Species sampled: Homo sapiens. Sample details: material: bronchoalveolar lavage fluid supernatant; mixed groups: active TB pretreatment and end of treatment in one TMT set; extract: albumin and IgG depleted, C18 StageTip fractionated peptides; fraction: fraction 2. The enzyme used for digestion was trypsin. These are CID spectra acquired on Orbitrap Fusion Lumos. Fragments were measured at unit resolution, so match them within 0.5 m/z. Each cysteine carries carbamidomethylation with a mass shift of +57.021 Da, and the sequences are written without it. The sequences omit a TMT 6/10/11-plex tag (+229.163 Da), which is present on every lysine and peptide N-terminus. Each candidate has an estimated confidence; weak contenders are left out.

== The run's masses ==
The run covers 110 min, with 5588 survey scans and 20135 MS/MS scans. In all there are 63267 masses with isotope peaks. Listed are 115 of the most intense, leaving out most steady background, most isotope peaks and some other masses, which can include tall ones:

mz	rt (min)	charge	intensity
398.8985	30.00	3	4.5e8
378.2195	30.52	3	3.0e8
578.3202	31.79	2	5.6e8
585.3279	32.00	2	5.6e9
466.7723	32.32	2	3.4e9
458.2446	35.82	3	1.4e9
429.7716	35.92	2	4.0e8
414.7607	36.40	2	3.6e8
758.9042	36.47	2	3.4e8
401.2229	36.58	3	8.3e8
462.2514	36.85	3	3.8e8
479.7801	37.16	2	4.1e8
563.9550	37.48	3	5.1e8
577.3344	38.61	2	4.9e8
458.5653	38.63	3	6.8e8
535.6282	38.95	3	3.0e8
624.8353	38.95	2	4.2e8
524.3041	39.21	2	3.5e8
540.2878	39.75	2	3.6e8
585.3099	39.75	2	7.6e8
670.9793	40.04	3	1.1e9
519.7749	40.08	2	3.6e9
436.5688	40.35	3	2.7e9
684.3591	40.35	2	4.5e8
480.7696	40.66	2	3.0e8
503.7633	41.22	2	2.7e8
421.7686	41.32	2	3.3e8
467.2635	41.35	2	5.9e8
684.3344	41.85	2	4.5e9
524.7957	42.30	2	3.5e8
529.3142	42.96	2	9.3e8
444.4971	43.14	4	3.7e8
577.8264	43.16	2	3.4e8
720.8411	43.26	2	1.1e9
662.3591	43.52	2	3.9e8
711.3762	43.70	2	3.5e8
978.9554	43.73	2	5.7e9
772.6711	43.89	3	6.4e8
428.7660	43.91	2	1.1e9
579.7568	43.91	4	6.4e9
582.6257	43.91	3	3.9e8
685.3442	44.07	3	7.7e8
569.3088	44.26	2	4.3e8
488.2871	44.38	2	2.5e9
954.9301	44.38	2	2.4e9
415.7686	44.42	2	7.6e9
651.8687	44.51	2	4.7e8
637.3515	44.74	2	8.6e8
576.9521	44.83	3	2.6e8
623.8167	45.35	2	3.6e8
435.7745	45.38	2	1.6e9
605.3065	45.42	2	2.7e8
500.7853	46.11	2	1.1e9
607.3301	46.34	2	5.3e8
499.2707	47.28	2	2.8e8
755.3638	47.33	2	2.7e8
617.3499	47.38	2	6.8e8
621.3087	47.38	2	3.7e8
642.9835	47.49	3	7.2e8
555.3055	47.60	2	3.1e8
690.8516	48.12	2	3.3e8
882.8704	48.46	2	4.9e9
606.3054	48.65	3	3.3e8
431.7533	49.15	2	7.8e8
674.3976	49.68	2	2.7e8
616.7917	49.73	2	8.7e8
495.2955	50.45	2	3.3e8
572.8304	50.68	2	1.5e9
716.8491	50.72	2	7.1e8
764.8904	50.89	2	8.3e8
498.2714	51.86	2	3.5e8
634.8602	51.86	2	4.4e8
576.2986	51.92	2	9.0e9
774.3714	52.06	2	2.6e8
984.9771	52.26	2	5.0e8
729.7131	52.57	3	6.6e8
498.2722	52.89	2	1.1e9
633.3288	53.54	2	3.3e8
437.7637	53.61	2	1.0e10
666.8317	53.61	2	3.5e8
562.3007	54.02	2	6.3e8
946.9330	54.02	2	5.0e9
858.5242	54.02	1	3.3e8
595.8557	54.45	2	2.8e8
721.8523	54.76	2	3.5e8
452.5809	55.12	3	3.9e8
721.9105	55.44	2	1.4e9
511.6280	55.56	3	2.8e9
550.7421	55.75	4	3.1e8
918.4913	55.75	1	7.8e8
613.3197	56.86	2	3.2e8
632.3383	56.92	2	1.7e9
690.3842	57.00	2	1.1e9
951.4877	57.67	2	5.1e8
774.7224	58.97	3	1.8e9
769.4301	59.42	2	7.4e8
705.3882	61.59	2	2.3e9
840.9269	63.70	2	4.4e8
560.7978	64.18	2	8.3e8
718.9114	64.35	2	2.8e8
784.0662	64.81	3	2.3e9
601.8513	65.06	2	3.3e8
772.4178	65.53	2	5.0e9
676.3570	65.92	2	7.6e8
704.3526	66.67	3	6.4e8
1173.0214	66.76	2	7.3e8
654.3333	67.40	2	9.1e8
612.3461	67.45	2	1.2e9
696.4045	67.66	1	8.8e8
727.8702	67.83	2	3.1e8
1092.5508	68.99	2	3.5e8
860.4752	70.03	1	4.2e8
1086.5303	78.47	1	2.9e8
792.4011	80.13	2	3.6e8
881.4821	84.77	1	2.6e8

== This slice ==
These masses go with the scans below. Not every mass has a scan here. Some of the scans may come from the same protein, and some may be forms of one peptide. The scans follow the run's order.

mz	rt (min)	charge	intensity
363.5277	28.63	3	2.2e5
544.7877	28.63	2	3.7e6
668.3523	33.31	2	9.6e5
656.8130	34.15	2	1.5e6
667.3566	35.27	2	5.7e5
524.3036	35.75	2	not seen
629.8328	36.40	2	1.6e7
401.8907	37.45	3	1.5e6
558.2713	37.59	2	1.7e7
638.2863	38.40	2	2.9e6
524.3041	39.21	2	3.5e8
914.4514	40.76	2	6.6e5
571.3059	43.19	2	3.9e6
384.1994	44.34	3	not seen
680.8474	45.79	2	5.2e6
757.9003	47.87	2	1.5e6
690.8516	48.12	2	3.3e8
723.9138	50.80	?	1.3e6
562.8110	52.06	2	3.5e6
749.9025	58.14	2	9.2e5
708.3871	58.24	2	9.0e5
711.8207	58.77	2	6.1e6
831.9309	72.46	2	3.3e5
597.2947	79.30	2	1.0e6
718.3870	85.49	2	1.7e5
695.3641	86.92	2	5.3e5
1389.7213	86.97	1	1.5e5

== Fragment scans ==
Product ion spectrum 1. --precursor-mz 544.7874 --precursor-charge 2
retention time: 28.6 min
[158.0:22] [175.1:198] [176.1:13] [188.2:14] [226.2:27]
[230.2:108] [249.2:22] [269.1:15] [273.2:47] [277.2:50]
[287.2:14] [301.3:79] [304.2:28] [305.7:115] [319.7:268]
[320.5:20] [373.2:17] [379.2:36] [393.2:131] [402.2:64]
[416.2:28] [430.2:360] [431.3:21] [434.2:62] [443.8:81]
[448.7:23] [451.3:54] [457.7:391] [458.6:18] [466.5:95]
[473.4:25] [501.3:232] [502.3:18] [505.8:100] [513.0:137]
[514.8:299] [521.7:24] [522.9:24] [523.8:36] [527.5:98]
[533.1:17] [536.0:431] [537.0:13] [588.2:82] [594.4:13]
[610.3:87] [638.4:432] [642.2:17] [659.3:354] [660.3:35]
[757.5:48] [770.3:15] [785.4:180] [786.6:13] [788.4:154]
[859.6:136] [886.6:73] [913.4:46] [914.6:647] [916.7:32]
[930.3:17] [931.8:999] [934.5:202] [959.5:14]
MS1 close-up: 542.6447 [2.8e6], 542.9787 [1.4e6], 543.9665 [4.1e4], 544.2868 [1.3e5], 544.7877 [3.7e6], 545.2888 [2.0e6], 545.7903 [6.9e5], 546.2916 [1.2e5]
Assigned peaks:
  158.0 y1-NH3
  175.1 y1
  273.2 a1
  301.3 b1
  304.2 y2
  319.7 b4++
  393.2 b5++
  402.2 a2
  430.2 b2
  431.3 b2 M+1
  434.2 y3-NH3
  451.3 y3
  457.7 b6++
  473.4 a3
  501.3 b3
  502.3 b3 M+1
  536.0 precursor-H2O++
  588.2 y4
  610.3 a4
  638.4 b4
  659.3 y5
  660.3 y5 M+1
  757.5 a5
  785.4 b5
  786.6 b5 M+1
  788.4 y6
  914.6 b6
ID: AEAHFER
Estimated probability: 99%

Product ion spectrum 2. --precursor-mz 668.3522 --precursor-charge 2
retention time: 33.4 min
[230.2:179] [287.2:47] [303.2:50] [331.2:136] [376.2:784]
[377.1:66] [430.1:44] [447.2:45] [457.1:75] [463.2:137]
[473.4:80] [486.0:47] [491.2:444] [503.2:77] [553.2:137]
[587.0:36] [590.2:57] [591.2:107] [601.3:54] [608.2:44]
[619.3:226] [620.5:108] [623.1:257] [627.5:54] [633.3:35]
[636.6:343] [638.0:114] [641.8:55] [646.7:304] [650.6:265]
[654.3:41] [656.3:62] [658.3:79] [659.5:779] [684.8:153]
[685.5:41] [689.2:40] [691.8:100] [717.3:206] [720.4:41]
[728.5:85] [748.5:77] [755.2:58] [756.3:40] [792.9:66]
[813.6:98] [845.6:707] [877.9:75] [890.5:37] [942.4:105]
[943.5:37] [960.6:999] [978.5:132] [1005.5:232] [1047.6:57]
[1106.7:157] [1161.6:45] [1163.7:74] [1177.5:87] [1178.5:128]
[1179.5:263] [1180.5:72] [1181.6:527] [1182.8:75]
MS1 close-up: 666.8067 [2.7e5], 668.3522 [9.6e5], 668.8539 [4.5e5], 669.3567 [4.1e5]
Assigned peaks:
  303.2 a1
  331.2 b1
  376.2 y1
  377.1 y1 M+1
  463.2 a2
  491.2 b2 or y2
  503.2 y6++
  601.3 y3-H2O
  619.3 y3
  620.5 y3 M+1
  659.5 precursor-H2O++
  717.3 b4
  748.5 y4
  845.6 y5
  942.4 b6-H2O
  960.6 b6
  1005.5 y6
ID: TCPEQDK
Estimated probability: 99%

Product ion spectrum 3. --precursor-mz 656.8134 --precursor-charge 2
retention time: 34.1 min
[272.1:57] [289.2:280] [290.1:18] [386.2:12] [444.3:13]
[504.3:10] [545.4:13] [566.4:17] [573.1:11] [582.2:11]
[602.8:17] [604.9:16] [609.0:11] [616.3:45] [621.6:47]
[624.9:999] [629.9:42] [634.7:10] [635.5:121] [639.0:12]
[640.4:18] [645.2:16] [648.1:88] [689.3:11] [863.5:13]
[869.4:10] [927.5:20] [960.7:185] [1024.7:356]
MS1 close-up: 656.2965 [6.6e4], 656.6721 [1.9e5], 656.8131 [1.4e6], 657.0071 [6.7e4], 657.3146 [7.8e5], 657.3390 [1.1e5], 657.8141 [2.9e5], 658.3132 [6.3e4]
Assigned peaks:
  272.1 y2-NH3
  289.2 y2
  648.1 precursor-H2O++
  1024.7 b7
ID: TITGM(ox)CN(deam)NR
Estimated probability: 98%

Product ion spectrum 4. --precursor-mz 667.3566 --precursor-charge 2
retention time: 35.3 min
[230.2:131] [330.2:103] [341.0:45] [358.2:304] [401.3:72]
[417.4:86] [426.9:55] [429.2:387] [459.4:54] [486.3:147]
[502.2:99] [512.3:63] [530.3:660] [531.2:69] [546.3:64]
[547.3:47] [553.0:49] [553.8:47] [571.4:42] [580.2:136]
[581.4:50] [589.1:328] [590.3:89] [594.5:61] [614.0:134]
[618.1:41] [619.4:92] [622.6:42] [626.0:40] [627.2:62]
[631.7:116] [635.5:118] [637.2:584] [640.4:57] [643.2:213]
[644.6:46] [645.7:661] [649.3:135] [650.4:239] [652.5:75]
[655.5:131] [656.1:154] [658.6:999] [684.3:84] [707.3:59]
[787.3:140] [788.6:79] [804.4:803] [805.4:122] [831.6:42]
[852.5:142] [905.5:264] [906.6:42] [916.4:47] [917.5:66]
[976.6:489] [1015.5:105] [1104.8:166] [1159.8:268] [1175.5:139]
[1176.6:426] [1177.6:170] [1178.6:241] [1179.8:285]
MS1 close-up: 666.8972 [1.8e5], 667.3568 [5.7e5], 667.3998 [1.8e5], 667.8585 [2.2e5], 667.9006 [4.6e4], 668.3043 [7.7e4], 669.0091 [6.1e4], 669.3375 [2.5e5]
Assigned peaks:
  330.2 a1
  358.2 b1
  401.3 a2
  429.2 b2
  502.2 a3
  512.3 b3-H2O
  530.3 b3
  531.2 b3 M+1
  627.2 b4
  650.4 y6
  658.6 precursor-H2O++
  684.3 b5
  707.3 y7
  787.3 y8-NH3
  804.4 y8
  805.4 y8 M+1
  852.5 b7
  905.5 y9
  906.6 y9 M+1
  976.6 y10
  1015.5 b8
ID: QATPGPAYSGR
Estimated probability: 99%

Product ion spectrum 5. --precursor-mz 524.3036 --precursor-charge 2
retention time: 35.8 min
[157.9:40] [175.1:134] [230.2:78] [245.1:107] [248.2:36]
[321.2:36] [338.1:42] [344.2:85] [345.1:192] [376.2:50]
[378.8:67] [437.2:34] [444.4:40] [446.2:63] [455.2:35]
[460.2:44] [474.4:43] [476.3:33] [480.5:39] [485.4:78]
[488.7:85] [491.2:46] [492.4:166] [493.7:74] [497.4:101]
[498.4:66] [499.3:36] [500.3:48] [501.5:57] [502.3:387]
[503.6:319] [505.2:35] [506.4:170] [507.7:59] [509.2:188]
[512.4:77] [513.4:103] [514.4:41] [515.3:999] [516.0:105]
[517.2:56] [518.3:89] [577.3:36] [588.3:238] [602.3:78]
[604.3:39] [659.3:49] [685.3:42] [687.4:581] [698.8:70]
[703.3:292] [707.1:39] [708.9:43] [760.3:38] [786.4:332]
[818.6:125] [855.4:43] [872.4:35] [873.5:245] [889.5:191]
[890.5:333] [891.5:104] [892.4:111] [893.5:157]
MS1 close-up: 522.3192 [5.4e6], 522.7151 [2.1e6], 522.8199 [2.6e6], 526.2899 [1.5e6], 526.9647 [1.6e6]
Assigned peaks:
  175.1 y1
  245.1 y2-NH3
  344.2 y3-NH3
  345.1 b1
  446.2 b2
  460.2 y4
  515.3 precursor-H2O++
  517.2 b3
  588.3 b4
  602.3 y6
  685.3 y7-H2O
  687.4 b5
  703.3 y7
  786.4 b6
  855.4 b7-H2O
  873.5 b7
ID: DTAAVVSR
Estimated probability: 99%

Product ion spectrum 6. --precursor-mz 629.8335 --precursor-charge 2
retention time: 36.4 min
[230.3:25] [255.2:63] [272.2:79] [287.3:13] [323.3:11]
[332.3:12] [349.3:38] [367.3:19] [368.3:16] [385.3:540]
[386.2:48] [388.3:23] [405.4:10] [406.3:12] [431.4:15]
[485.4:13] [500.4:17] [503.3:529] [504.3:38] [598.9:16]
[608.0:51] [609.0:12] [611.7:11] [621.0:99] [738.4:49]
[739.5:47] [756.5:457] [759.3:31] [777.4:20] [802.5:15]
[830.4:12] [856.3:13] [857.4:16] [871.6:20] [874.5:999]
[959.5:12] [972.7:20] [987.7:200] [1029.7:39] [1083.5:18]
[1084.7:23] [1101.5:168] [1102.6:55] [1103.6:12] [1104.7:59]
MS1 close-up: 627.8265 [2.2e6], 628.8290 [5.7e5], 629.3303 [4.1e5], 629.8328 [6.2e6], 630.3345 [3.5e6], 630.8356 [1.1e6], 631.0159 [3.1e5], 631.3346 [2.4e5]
Assigned peaks:
  255.2 y2-NH3
  272.2 y2
  385.3 y3
  386.2 y3 M+1
  388.3 b2
  503.3 b3
  504.3 b3 M+1
  621.0 precursor-H2O++
  738.4 y6-H2O
  756.5 y6
  759.3 b5
  871.6 y7
  874.5 b6
  987.7 b7
  1084.7 b8
ID: GTDQQDIPR
Estimated probability: 99%

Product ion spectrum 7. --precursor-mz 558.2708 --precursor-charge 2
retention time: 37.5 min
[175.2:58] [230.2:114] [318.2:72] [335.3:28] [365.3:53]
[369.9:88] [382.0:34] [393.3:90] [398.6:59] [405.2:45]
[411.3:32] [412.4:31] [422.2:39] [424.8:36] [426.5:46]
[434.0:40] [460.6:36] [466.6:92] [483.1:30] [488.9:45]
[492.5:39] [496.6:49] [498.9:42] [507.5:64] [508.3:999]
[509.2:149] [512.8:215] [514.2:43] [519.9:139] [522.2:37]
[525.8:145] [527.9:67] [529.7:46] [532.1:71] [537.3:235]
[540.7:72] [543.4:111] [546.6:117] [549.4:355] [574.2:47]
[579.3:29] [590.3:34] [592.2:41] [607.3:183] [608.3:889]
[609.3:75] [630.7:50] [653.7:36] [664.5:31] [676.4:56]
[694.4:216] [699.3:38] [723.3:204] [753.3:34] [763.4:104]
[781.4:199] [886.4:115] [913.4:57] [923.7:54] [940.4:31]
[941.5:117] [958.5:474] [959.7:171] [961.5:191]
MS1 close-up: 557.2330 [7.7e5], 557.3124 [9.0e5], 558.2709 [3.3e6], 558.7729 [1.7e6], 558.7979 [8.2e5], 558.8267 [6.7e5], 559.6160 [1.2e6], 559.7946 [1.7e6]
Assigned peaks:
  175.2 y1
  318.2 y2-NH3
  335.3 y2
  365.3 a1
  393.3 b1
  405.2 y3-NH3
  422.2 y3
  508.3 b2
  509.2 y4
  549.4 precursor-H2O++
  579.3 a3
  607.3 b3
  608.3 y5
  609.3 y5 M+1
  676.4 b4-H2O
  694.4 b4
  723.3 y6
  763.4 b5-H2O
  781.4 b5
  913.4 a6
  941.5 b6
ID: YDVSSCR
Estimated probability: 99%

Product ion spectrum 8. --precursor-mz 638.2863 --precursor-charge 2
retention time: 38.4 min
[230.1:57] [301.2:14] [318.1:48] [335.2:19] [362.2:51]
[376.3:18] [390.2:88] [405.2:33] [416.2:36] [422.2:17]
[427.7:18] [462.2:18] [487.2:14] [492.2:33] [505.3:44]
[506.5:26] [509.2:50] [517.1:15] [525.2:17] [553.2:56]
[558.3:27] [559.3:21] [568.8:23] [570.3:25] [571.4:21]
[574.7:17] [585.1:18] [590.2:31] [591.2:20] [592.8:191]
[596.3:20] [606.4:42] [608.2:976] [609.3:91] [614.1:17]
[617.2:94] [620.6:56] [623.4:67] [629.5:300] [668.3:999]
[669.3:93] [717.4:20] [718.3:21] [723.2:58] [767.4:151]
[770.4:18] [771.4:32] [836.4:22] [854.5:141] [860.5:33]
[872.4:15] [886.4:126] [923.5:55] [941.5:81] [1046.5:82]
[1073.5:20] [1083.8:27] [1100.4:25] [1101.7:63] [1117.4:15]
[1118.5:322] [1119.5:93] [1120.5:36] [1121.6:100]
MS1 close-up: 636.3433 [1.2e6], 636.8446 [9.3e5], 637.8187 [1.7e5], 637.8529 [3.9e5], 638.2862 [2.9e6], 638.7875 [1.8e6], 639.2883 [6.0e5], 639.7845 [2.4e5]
Relative to scan 7, this peptide measures about 160.03 Da heavier. Shared peaks include scan 7's y2, y3, y4, y5 and y6. Shifted by that mass: scan 7's b1 to 553.2 (b2 here), b2 to 668.3 (b3 here), b3 to 767.4 (b4 here), b4 to 854.5 (b5 here), b5 to 941.5 (b6 here).
Assigned peaks:
  318.1 y2-NH3
  335.2 y2
  390.2 b1
  405.2 y3-NH3
  422.2 y3
  492.2 y4-NH3
  509.2 y4
  525.2 a2
  553.2 b2
  590.2 y5-H2O
  608.2 y5
  609.3 y5 M+1
  629.5 precursor-H2O++
  668.3 b3
  669.3 b3 M+1
  723.2 y6
  767.4 b4
  836.4 b5-H2O
  854.5 b5
  886.4 y7
  923.5 b6-H2O
  941.5 b6
ID: CYDVSSCR
Estimated probability: 99%

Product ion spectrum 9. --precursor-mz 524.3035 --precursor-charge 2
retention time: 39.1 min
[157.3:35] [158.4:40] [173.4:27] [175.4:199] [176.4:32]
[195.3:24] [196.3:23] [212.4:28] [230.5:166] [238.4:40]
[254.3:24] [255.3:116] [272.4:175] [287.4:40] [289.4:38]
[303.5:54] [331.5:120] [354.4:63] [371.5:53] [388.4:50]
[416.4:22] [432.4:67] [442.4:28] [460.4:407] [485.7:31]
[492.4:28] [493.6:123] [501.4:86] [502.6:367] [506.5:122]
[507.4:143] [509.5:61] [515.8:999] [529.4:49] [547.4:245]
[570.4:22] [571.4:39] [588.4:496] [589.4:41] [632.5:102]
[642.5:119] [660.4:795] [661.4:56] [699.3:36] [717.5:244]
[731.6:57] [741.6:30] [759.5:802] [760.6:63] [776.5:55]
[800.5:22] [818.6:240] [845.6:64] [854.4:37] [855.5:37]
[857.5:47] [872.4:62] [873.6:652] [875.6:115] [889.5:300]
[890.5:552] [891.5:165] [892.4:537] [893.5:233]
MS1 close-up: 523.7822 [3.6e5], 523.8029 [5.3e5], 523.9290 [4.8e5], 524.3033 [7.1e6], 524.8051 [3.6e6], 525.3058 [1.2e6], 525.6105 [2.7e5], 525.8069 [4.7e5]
Assigned peaks:
  157.3 y1-H2O
  158.4 y1-NH3
  175.4 y1
  254.3 y2-H2O
  255.3 y2-NH3
  272.4 y2
  303.5 a1
  331.5 b1
  354.4 y3-NH3
  371.5 y3
  432.4 b2
  515.8 precursor-H2O++
  717.5 y7
  776.5 b6
  873.6 b7
ID: TTTSGVPR
Estimated probability: 75%

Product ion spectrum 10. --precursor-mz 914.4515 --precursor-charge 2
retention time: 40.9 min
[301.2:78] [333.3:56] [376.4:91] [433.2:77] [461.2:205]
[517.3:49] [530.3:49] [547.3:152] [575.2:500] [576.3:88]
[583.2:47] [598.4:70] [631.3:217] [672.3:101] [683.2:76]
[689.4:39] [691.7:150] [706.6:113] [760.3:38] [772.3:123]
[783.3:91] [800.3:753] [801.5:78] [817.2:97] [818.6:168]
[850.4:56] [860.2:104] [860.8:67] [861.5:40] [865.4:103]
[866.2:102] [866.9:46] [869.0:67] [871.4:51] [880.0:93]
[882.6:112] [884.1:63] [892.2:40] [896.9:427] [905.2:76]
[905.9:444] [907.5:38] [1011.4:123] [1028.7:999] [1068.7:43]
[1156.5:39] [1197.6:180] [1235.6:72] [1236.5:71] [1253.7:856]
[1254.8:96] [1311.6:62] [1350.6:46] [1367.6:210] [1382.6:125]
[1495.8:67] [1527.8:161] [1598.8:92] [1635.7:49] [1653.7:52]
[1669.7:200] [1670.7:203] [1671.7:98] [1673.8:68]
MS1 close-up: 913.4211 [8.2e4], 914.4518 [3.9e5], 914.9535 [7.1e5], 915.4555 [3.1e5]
Assigned peaks:
  301.2 b1
  333.3 y3
  433.2 a2
  461.2 b2
  517.3 y5
  547.3 a3
  575.2 b3
  576.3 b3 M+1
  631.3 y6
  672.3 b4
  760.3 y7
  772.3 a5
  783.3 b5-NH3
  800.3 b5
  801.5 b5 M+1
  1011.4 b7
  1028.7 y10
  1156.5 y11
  1197.6 b9
  1235.6 y12-H2O
  1253.7 y12
  1254.8 y12 M+1
  1311.6 b10
  1350.6 y13-NH3
  1367.6 y13
  1382.6 b11
  1495.8 b12
  1527.8 y14
  1635.7 b14-H2O
  1653.7 b14
ID: ACNPQPNGENAISAR
Estimated probability: 99%

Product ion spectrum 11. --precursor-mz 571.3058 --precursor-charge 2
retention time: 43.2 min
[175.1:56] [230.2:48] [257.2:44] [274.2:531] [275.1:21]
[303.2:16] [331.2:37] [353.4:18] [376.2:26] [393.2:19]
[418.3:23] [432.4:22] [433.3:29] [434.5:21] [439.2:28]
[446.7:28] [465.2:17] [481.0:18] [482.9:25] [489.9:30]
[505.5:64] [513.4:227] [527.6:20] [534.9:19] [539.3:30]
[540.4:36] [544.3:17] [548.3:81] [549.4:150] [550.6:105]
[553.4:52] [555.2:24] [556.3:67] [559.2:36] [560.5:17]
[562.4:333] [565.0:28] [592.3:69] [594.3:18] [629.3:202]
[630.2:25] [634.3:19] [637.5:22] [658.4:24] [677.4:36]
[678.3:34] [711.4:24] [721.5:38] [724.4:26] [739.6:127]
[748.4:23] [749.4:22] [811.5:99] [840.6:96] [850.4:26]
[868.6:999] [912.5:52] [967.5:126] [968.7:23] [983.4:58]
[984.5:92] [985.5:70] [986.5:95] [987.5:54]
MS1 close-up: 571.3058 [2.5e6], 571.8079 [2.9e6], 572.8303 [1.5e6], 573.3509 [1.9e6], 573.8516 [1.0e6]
Assigned peaks:
  175.1 y1
  257.2 y2-NH3
  274.2 y2
  331.2 b1
  418.3 b2
  505.5 b3
  562.4 precursor-H2O++
  637.5 y5
  721.5 b5-H2O
  724.4 y6
  739.6 b5
  811.5 y7
  840.6 a6
  850.4 b6-H2O
  868.6 b6
  967.5 b7
  968.7 b7 M+1
ID: TSSSFEVR
Estimated probability: 99%

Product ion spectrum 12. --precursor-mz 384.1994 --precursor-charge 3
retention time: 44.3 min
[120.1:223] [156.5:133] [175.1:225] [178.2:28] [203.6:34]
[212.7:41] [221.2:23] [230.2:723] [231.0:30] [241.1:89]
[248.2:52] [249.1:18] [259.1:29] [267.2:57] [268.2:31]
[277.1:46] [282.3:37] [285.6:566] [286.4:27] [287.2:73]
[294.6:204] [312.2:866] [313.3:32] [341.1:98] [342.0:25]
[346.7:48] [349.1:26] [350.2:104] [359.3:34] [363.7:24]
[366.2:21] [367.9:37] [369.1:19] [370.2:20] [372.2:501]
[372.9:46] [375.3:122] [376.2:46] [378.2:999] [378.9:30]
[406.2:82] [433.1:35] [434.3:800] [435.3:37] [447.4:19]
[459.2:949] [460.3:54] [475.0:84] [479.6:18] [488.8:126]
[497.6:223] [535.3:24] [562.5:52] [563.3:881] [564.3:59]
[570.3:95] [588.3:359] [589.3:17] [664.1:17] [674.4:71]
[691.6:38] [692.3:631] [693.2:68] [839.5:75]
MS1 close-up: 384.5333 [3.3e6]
Assigned peaks:
  120.1 immonium F
  156.5 y2++
  175.1 y1
  230.2 y3++
  259.1 a1
  285.6 y4-H2O++
  287.2 b1
  294.6 y4++
  312.2 y2
  346.7 b4++
  350.2 y5-H2O++
  359.3 y5++
  378.2 precursor-H2O+++
  406.2 a2
  434.3 b2
  435.3 b2 M+1
  459.2 y3
  460.3 y3 M+1
  488.8 b6++
  535.3 a3
  563.3 b3
  564.3 b3 M+1
  570.3 y4-H2O
  588.3 y4
  589.3 y4 M+1
  692.3 b4
  693.2 b4 M+1
  839.5 b5
ID: GFEEFHR
Estimated probability: 99%

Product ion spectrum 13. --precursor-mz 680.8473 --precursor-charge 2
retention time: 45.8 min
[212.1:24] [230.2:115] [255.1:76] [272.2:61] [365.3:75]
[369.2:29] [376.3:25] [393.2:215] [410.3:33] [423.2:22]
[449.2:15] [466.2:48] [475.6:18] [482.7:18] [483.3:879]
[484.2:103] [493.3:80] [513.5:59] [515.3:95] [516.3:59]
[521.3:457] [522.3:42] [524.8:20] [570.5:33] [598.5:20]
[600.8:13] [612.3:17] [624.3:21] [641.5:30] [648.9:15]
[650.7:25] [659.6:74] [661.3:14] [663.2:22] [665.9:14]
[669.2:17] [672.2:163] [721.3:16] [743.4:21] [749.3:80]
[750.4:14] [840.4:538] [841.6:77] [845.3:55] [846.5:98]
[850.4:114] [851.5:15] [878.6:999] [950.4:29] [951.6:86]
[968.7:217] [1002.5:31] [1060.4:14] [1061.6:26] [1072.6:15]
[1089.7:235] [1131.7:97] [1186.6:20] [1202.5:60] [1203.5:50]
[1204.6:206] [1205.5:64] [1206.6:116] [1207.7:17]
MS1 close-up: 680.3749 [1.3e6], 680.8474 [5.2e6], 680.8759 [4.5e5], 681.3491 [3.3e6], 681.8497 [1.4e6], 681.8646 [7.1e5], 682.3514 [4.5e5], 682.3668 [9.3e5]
Assigned peaks:
  255.1 y2-NH3
  272.2 y2
  365.3 a1
  369.2 y3-NH3
  393.2 b1
  466.2 y4-NH3
  483.3 y4
  484.2 y4 M+1
  493.3 a2
  521.3 b2
  522.3 b2 M+1
  672.2 precursor-H2O++
  743.4 y6
  749.3 b4
  750.4 b4 M+1
  840.4 y7
  850.4 a5
  878.6 b5
  950.4 y8-H2O
  968.7 y8
  1061.6 a7
  1089.7 b7
  1186.6 b8
ID: YQPMEPNPR
Estimated probability: 99%

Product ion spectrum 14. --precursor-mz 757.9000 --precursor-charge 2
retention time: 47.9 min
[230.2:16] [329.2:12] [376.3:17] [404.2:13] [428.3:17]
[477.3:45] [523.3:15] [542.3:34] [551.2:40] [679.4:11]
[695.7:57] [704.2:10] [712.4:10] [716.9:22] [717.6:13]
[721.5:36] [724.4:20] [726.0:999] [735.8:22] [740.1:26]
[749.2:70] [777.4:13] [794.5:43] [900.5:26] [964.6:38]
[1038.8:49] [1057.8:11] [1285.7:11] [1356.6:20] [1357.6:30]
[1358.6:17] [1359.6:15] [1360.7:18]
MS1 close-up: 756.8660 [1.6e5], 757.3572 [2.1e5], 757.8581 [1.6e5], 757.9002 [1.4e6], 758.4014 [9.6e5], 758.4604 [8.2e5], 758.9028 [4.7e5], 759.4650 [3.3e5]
Assigned peaks:
  551.2 b3
  721.5 y4-NH3
  749.2 precursor-H2O++
  777.4 b5
  964.6 y6
ID: SSFPETM(ox)NK
Estimated probability: 90%

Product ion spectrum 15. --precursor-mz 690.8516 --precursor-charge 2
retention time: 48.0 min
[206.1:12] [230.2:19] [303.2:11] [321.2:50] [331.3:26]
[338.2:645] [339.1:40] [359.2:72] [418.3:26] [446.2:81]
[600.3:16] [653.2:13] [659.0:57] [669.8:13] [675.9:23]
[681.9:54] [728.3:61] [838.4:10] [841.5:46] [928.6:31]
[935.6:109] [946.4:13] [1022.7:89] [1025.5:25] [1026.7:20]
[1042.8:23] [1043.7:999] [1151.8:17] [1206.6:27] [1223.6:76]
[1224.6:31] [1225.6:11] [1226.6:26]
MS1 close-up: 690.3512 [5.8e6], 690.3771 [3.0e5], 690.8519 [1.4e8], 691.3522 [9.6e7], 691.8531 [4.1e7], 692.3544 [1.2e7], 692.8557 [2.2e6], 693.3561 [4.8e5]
Assigned peaks:
  321.2 y2-NH3
  331.3 a1
  338.2 y2
  359.2 b1
  418.3 a2
  446.2 b2
  681.9 precursor-H2O++
  728.3 b5
  841.5 b6
  928.6 b7
  935.6 y8
  1022.7 y9
  1025.5 b8-H2O
  1043.7 b8
  1206.6 b9
ID: ESPGQLSDYR
Estimated probability: 99%

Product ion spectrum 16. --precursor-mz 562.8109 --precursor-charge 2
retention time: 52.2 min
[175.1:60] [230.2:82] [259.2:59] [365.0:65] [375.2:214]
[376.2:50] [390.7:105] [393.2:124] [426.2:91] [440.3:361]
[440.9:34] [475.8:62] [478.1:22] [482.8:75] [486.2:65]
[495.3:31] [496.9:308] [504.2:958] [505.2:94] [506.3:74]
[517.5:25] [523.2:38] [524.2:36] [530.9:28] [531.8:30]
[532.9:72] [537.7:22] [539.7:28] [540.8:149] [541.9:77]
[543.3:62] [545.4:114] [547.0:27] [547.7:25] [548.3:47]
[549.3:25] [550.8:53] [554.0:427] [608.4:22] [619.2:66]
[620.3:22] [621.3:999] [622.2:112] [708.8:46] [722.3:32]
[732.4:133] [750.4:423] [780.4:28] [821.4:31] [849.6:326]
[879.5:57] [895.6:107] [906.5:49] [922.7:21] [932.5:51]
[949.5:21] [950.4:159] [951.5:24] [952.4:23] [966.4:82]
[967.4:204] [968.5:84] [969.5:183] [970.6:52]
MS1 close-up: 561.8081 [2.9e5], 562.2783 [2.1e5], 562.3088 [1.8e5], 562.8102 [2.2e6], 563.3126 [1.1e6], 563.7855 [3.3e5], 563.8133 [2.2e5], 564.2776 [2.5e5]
Assigned peaks:
  175.1 y1
  259.2 y2-NH3
  375.2 y3
  376.2 y3 M+1
  393.2 b1
  486.2 y4-H2O
  504.2 y4
  505.2 y4 M+1
  506.3 b2
  554.0 precursor-H2O++
  619.2 y5
  620.3 y5 M+1
  621.3 b3
  622.2 b3 M+1
  732.4 y6
  750.4 b4
  821.4 a5
  849.6 b5
  932.5 b6-H2O
  950.4 b6
  951.5 b6 M+1
ID: YIDEVTR
Estimated probability: 99%

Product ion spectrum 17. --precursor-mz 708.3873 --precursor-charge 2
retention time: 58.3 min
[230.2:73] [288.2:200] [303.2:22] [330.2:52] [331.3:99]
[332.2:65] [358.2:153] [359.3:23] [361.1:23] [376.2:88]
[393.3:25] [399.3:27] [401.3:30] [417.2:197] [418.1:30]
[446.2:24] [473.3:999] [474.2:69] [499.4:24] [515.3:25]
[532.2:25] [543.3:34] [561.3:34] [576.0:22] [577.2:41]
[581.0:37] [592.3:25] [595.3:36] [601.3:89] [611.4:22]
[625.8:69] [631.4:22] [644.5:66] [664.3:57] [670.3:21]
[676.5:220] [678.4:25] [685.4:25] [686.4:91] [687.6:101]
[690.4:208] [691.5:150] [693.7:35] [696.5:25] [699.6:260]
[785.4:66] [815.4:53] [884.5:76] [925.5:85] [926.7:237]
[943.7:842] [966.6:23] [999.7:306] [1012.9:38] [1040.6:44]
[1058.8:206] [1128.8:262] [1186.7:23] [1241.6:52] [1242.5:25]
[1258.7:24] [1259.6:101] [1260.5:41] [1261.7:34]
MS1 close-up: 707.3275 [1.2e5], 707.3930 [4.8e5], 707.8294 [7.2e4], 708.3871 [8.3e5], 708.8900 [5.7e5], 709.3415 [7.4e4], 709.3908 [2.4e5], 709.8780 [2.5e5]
Assigned peaks:
  288.2 y2
  330.2 a1
  358.2 b1
  359.3 b1 M+1
  417.2 y3
  418.1 y3 M+1
  473.3 b2
  474.2 b2 M+1
  515.3 y4-NH3
  532.2 y4
  601.3 b3
  631.4 y5
  685.4 y6-NH3
  686.4 a4
  696.5 b4-H2O
  699.6 precursor-H2O++
  785.4 b5
  815.4 y7
  884.5 b6
  925.5 y8-H2O
  943.7 y8
  999.7 b7
  1040.6 y9-H2O
  1241.6 b9
  1242.5 b9 M+1
ID: QN(deam)QIAVDEIR
Estimated probability: 99%

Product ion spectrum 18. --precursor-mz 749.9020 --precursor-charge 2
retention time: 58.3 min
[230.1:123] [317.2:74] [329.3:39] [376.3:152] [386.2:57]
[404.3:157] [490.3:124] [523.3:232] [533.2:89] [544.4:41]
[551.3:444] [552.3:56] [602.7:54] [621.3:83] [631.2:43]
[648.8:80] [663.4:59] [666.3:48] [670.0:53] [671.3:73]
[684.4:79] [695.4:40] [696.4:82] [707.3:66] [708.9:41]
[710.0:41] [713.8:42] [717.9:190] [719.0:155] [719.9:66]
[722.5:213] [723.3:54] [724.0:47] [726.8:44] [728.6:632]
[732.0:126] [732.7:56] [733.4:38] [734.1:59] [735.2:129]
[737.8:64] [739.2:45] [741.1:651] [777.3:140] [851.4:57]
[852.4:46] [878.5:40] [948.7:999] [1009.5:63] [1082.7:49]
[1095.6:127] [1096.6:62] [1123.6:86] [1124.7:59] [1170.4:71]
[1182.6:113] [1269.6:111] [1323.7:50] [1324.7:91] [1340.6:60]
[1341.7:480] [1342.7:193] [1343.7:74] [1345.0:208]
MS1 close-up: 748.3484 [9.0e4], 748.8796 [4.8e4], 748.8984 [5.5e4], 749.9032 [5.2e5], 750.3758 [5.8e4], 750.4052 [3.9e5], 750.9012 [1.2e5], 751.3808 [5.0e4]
Relative to scan 14, the neutral mass is about 16.00 Da lighter. Recurring here: that scan's b3 and b5. Moved by the same mass: that scan's y6 to 948.7.
Assigned peaks:
  317.2 b1
  376.3 y1 or a2
  386.2 b2-H2O
  404.3 b2
  490.3 y2
  523.3 a3
  533.2 b3-H2O
  551.3 b3
  552.3 b3 M+1
  621.3 y3
  722.5 y4
  723.3 y4 M+1
  741.1 precursor-H2O++
  777.3 b5
  851.4 y5
  878.5 b6
  948.7 y6
  1009.5 b7
  1095.6 y7
  1096.6 y7 M+1
  1123.6 b8
  1124.7 b8 M+1
  1182.6 y8
ID: SSFPETMNK
Estimated probability: 99%

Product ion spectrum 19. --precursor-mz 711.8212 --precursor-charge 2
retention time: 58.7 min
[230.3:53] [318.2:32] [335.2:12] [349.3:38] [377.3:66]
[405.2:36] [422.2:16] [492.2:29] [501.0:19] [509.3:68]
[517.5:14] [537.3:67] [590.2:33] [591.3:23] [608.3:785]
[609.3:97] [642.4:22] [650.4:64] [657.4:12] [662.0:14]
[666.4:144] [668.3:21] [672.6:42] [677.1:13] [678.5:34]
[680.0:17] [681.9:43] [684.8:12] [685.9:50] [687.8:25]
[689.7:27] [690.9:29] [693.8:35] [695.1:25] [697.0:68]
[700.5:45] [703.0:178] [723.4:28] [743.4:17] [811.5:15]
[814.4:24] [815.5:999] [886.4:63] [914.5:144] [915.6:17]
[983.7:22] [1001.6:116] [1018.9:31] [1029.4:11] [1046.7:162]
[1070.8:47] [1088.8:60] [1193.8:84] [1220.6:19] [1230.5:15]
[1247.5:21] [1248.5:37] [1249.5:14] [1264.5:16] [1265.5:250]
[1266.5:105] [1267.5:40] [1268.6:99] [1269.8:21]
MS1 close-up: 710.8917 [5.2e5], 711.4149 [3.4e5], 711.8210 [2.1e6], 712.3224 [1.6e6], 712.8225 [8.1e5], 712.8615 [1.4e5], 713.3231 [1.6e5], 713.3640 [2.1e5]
Relative to scan 8, this peptide measures about 147.07 Da heavier. The peaks in common include scan 8's y2, y3, y5, y6 and y7. Moved by the same mass: scan 8's b1 to 537.3 (b2 here), b2 to 700.5 (b3 here), b3 to 815.5 (b4 here), b4 to 914.5 (b5 here), b5 to 1001.6 (b6 here).
Assigned peaks:
  318.2 y2-NH3
  335.2 y2
  349.3 a1
  377.3 b1
  405.2 y3-NH3
  422.2 y3
  492.2 y4-NH3
  537.3 b2
  590.2 y5-H2O
  608.3 y5
  609.3 y5 M+1
  700.5 b3
  703.0 precursor-H2O++
  723.4 y6
  815.5 b4
  886.4 y7
  914.5 b5
  915.6 b5 M+1
  1001.6 b6
  1248.5 b8
  1249.5 b8 M+1
ID: FCYDVSSCR
Estimated probability: 99%

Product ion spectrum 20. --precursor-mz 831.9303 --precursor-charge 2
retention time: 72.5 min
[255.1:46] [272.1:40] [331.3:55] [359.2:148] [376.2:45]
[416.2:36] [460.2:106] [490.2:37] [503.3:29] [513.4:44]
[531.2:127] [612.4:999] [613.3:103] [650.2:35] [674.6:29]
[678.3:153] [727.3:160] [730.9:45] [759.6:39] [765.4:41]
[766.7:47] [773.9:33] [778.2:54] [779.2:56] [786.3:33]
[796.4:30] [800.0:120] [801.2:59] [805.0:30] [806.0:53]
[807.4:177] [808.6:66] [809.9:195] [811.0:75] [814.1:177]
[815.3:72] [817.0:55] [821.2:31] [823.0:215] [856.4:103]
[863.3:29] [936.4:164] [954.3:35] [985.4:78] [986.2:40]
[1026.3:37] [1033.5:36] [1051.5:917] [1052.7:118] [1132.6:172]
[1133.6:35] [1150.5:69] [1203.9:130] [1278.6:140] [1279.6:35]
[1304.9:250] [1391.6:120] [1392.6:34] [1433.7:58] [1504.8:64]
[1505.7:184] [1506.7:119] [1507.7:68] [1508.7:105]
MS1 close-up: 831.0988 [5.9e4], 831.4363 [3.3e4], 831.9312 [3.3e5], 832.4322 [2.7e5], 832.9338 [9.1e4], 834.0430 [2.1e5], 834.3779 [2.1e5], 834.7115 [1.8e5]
Assigned peaks:
  255.1 y2-NH3
  272.1 y2
  331.3 a1
  359.2 b1
  460.2 b2
  503.3 a3
  531.2 b3
  612.4 y5
  613.3 y5 M+1
  678.3 b4
  727.3 y6
  807.4 b5
  823.0 precursor-H2O++
  856.4 y7
  936.4 b6
  985.4 y8
  986.2 y8 M+1
  1033.5 b7-H2O
  1051.5 b7
  1052.7 b7 M+1
  1132.6 y9
  1133.6 y9 M+1
  1150.5 b8
  1278.6 b9
  1279.6 b9 M+1
  1391.6 b10
  1392.6 b10 M+1
ID: ETAFEEDVQLPR
Estimated probability: 99%

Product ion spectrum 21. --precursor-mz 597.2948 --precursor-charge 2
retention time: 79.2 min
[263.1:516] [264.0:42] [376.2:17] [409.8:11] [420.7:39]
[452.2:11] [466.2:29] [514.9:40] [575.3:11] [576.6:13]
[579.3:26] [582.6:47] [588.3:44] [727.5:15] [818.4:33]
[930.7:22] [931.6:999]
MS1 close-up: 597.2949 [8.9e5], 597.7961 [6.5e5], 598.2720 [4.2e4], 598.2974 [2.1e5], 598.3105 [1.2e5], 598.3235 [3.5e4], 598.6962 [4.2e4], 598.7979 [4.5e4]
Assigned peaks:
  263.1 y2
  376.2 y3
  588.3 precursor-H2O++
  818.4 b5
  931.6 b6
ID: NQADCIPF
Estimated probability: 65%

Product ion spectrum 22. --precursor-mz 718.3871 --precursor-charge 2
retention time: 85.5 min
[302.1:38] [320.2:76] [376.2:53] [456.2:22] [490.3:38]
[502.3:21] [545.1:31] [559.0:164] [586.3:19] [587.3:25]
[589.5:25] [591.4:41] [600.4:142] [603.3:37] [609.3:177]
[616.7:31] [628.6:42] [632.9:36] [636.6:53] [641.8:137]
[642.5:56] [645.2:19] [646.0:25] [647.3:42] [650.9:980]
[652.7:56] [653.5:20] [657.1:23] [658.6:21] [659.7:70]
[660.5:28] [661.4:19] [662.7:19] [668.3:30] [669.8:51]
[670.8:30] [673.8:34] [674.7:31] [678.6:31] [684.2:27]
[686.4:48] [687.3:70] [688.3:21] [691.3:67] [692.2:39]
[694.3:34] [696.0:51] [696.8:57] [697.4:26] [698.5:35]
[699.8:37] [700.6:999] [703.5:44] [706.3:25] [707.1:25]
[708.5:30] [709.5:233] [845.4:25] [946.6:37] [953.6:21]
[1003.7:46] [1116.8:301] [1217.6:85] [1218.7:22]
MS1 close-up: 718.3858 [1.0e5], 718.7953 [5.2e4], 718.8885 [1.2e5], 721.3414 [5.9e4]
Assigned peaks:
  320.2 y3
  490.3 y5
  591.4 y6
  703.5 a4
  709.5 precursor-H2O++
  845.4 b5
  946.6 b6
  1003.7 b7
  1116.8 b8
  1217.6 b9
  1218.7 b9 M+1
ID: IICDNTGITTV
Estimated probability: 99%

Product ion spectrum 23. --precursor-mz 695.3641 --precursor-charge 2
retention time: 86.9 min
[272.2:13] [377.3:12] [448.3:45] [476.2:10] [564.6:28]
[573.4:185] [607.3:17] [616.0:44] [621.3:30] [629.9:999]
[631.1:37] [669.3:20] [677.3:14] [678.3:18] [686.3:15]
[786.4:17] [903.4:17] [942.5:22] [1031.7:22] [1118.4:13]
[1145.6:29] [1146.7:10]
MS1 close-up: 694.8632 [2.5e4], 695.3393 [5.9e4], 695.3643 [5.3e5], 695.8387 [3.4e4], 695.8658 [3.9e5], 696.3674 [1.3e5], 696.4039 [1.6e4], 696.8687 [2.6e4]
Assigned peaks:
  377.3 b1
  448.3 b2
  573.4 b8++
  903.4 b6
  942.5 y8
  1031.7 b7
  1145.6 b8
  1146.7 b8 M+1
ID: FAPDNEQNIL
Estimated probability: 90%

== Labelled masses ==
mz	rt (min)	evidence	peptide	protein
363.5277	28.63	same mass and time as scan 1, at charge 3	AEAHFER	LEG1
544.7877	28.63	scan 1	AEAHFER	LEG1
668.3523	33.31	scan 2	TCPEQDK	MPO
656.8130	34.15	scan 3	TITGM(ox)CN(deam)NR	MPO
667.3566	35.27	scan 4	QATPGPAYSGR	CEACAM5 (or a close relative)
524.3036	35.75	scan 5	DTAAVVSR	RAB11FIP1
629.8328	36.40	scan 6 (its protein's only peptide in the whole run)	GTDQQDIPR	PRR4 (rests on one peptide)
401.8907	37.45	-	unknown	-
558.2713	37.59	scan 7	YDVSSCR	LEG1
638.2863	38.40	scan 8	CYDVSSCR	LEG1
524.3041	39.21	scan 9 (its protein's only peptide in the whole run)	TTTSGVPR (uncertain)	DAG1, if the peptide is right (rests on one peptide)
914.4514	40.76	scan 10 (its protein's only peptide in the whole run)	ACNPQPNGENAISAR	PLBD2 (rests on one peptide)
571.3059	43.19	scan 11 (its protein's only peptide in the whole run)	TSSSFEVR	SHBG (rests on one peptide)
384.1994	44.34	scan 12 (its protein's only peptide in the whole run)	GFEEFHR	TXNDC17 (rests on one peptide)
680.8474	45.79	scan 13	YQPMEPNPR	MPO
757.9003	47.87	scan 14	SSFPETM(ox)NK	LEG1
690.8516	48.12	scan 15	ESPGQLSDYR	LEG1
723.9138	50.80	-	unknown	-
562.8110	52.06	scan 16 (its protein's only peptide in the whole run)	YIDEVTR	CACNA2D2 (rests on one peptide)
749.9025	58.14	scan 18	SSFPETMNK	LEG1
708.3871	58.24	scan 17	QN(deam)QIAVDEIR	MPO
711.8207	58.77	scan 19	FCYDVSSCR	LEG1
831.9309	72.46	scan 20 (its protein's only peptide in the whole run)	ETAFEEDVQLPR	GPRC5B (rests on one peptide)
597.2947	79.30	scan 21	NQADCIPF (uncertain)	MPO, if the peptide is right
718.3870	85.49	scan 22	IICDNTGITTV	MPO (or a close relative)
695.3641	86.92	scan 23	FAPDNEQNIL	LEG1
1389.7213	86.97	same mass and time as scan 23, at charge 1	FAPDNEQNIL	LEG1

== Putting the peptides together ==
- Scans 1, 7, 8, 14, 15, 18, 19 and 23: 7 peptides of Protein LEG1 homolog (LEG1, Q6P5S2). These scans cover residues 35-44, 78-87, 168-185 and 232-238 of its 330 residues.
- Scans 2, 3, 13, 17 and 22: 5 peptides of Myeloperoxidase (MPO, P05164). These scans cover residues 166-172, 175-183, 516-524, 560-569 and 702-712 of its 745 residues. 1 of the peptides could also come from a close relative. Scan 21 may belong here too.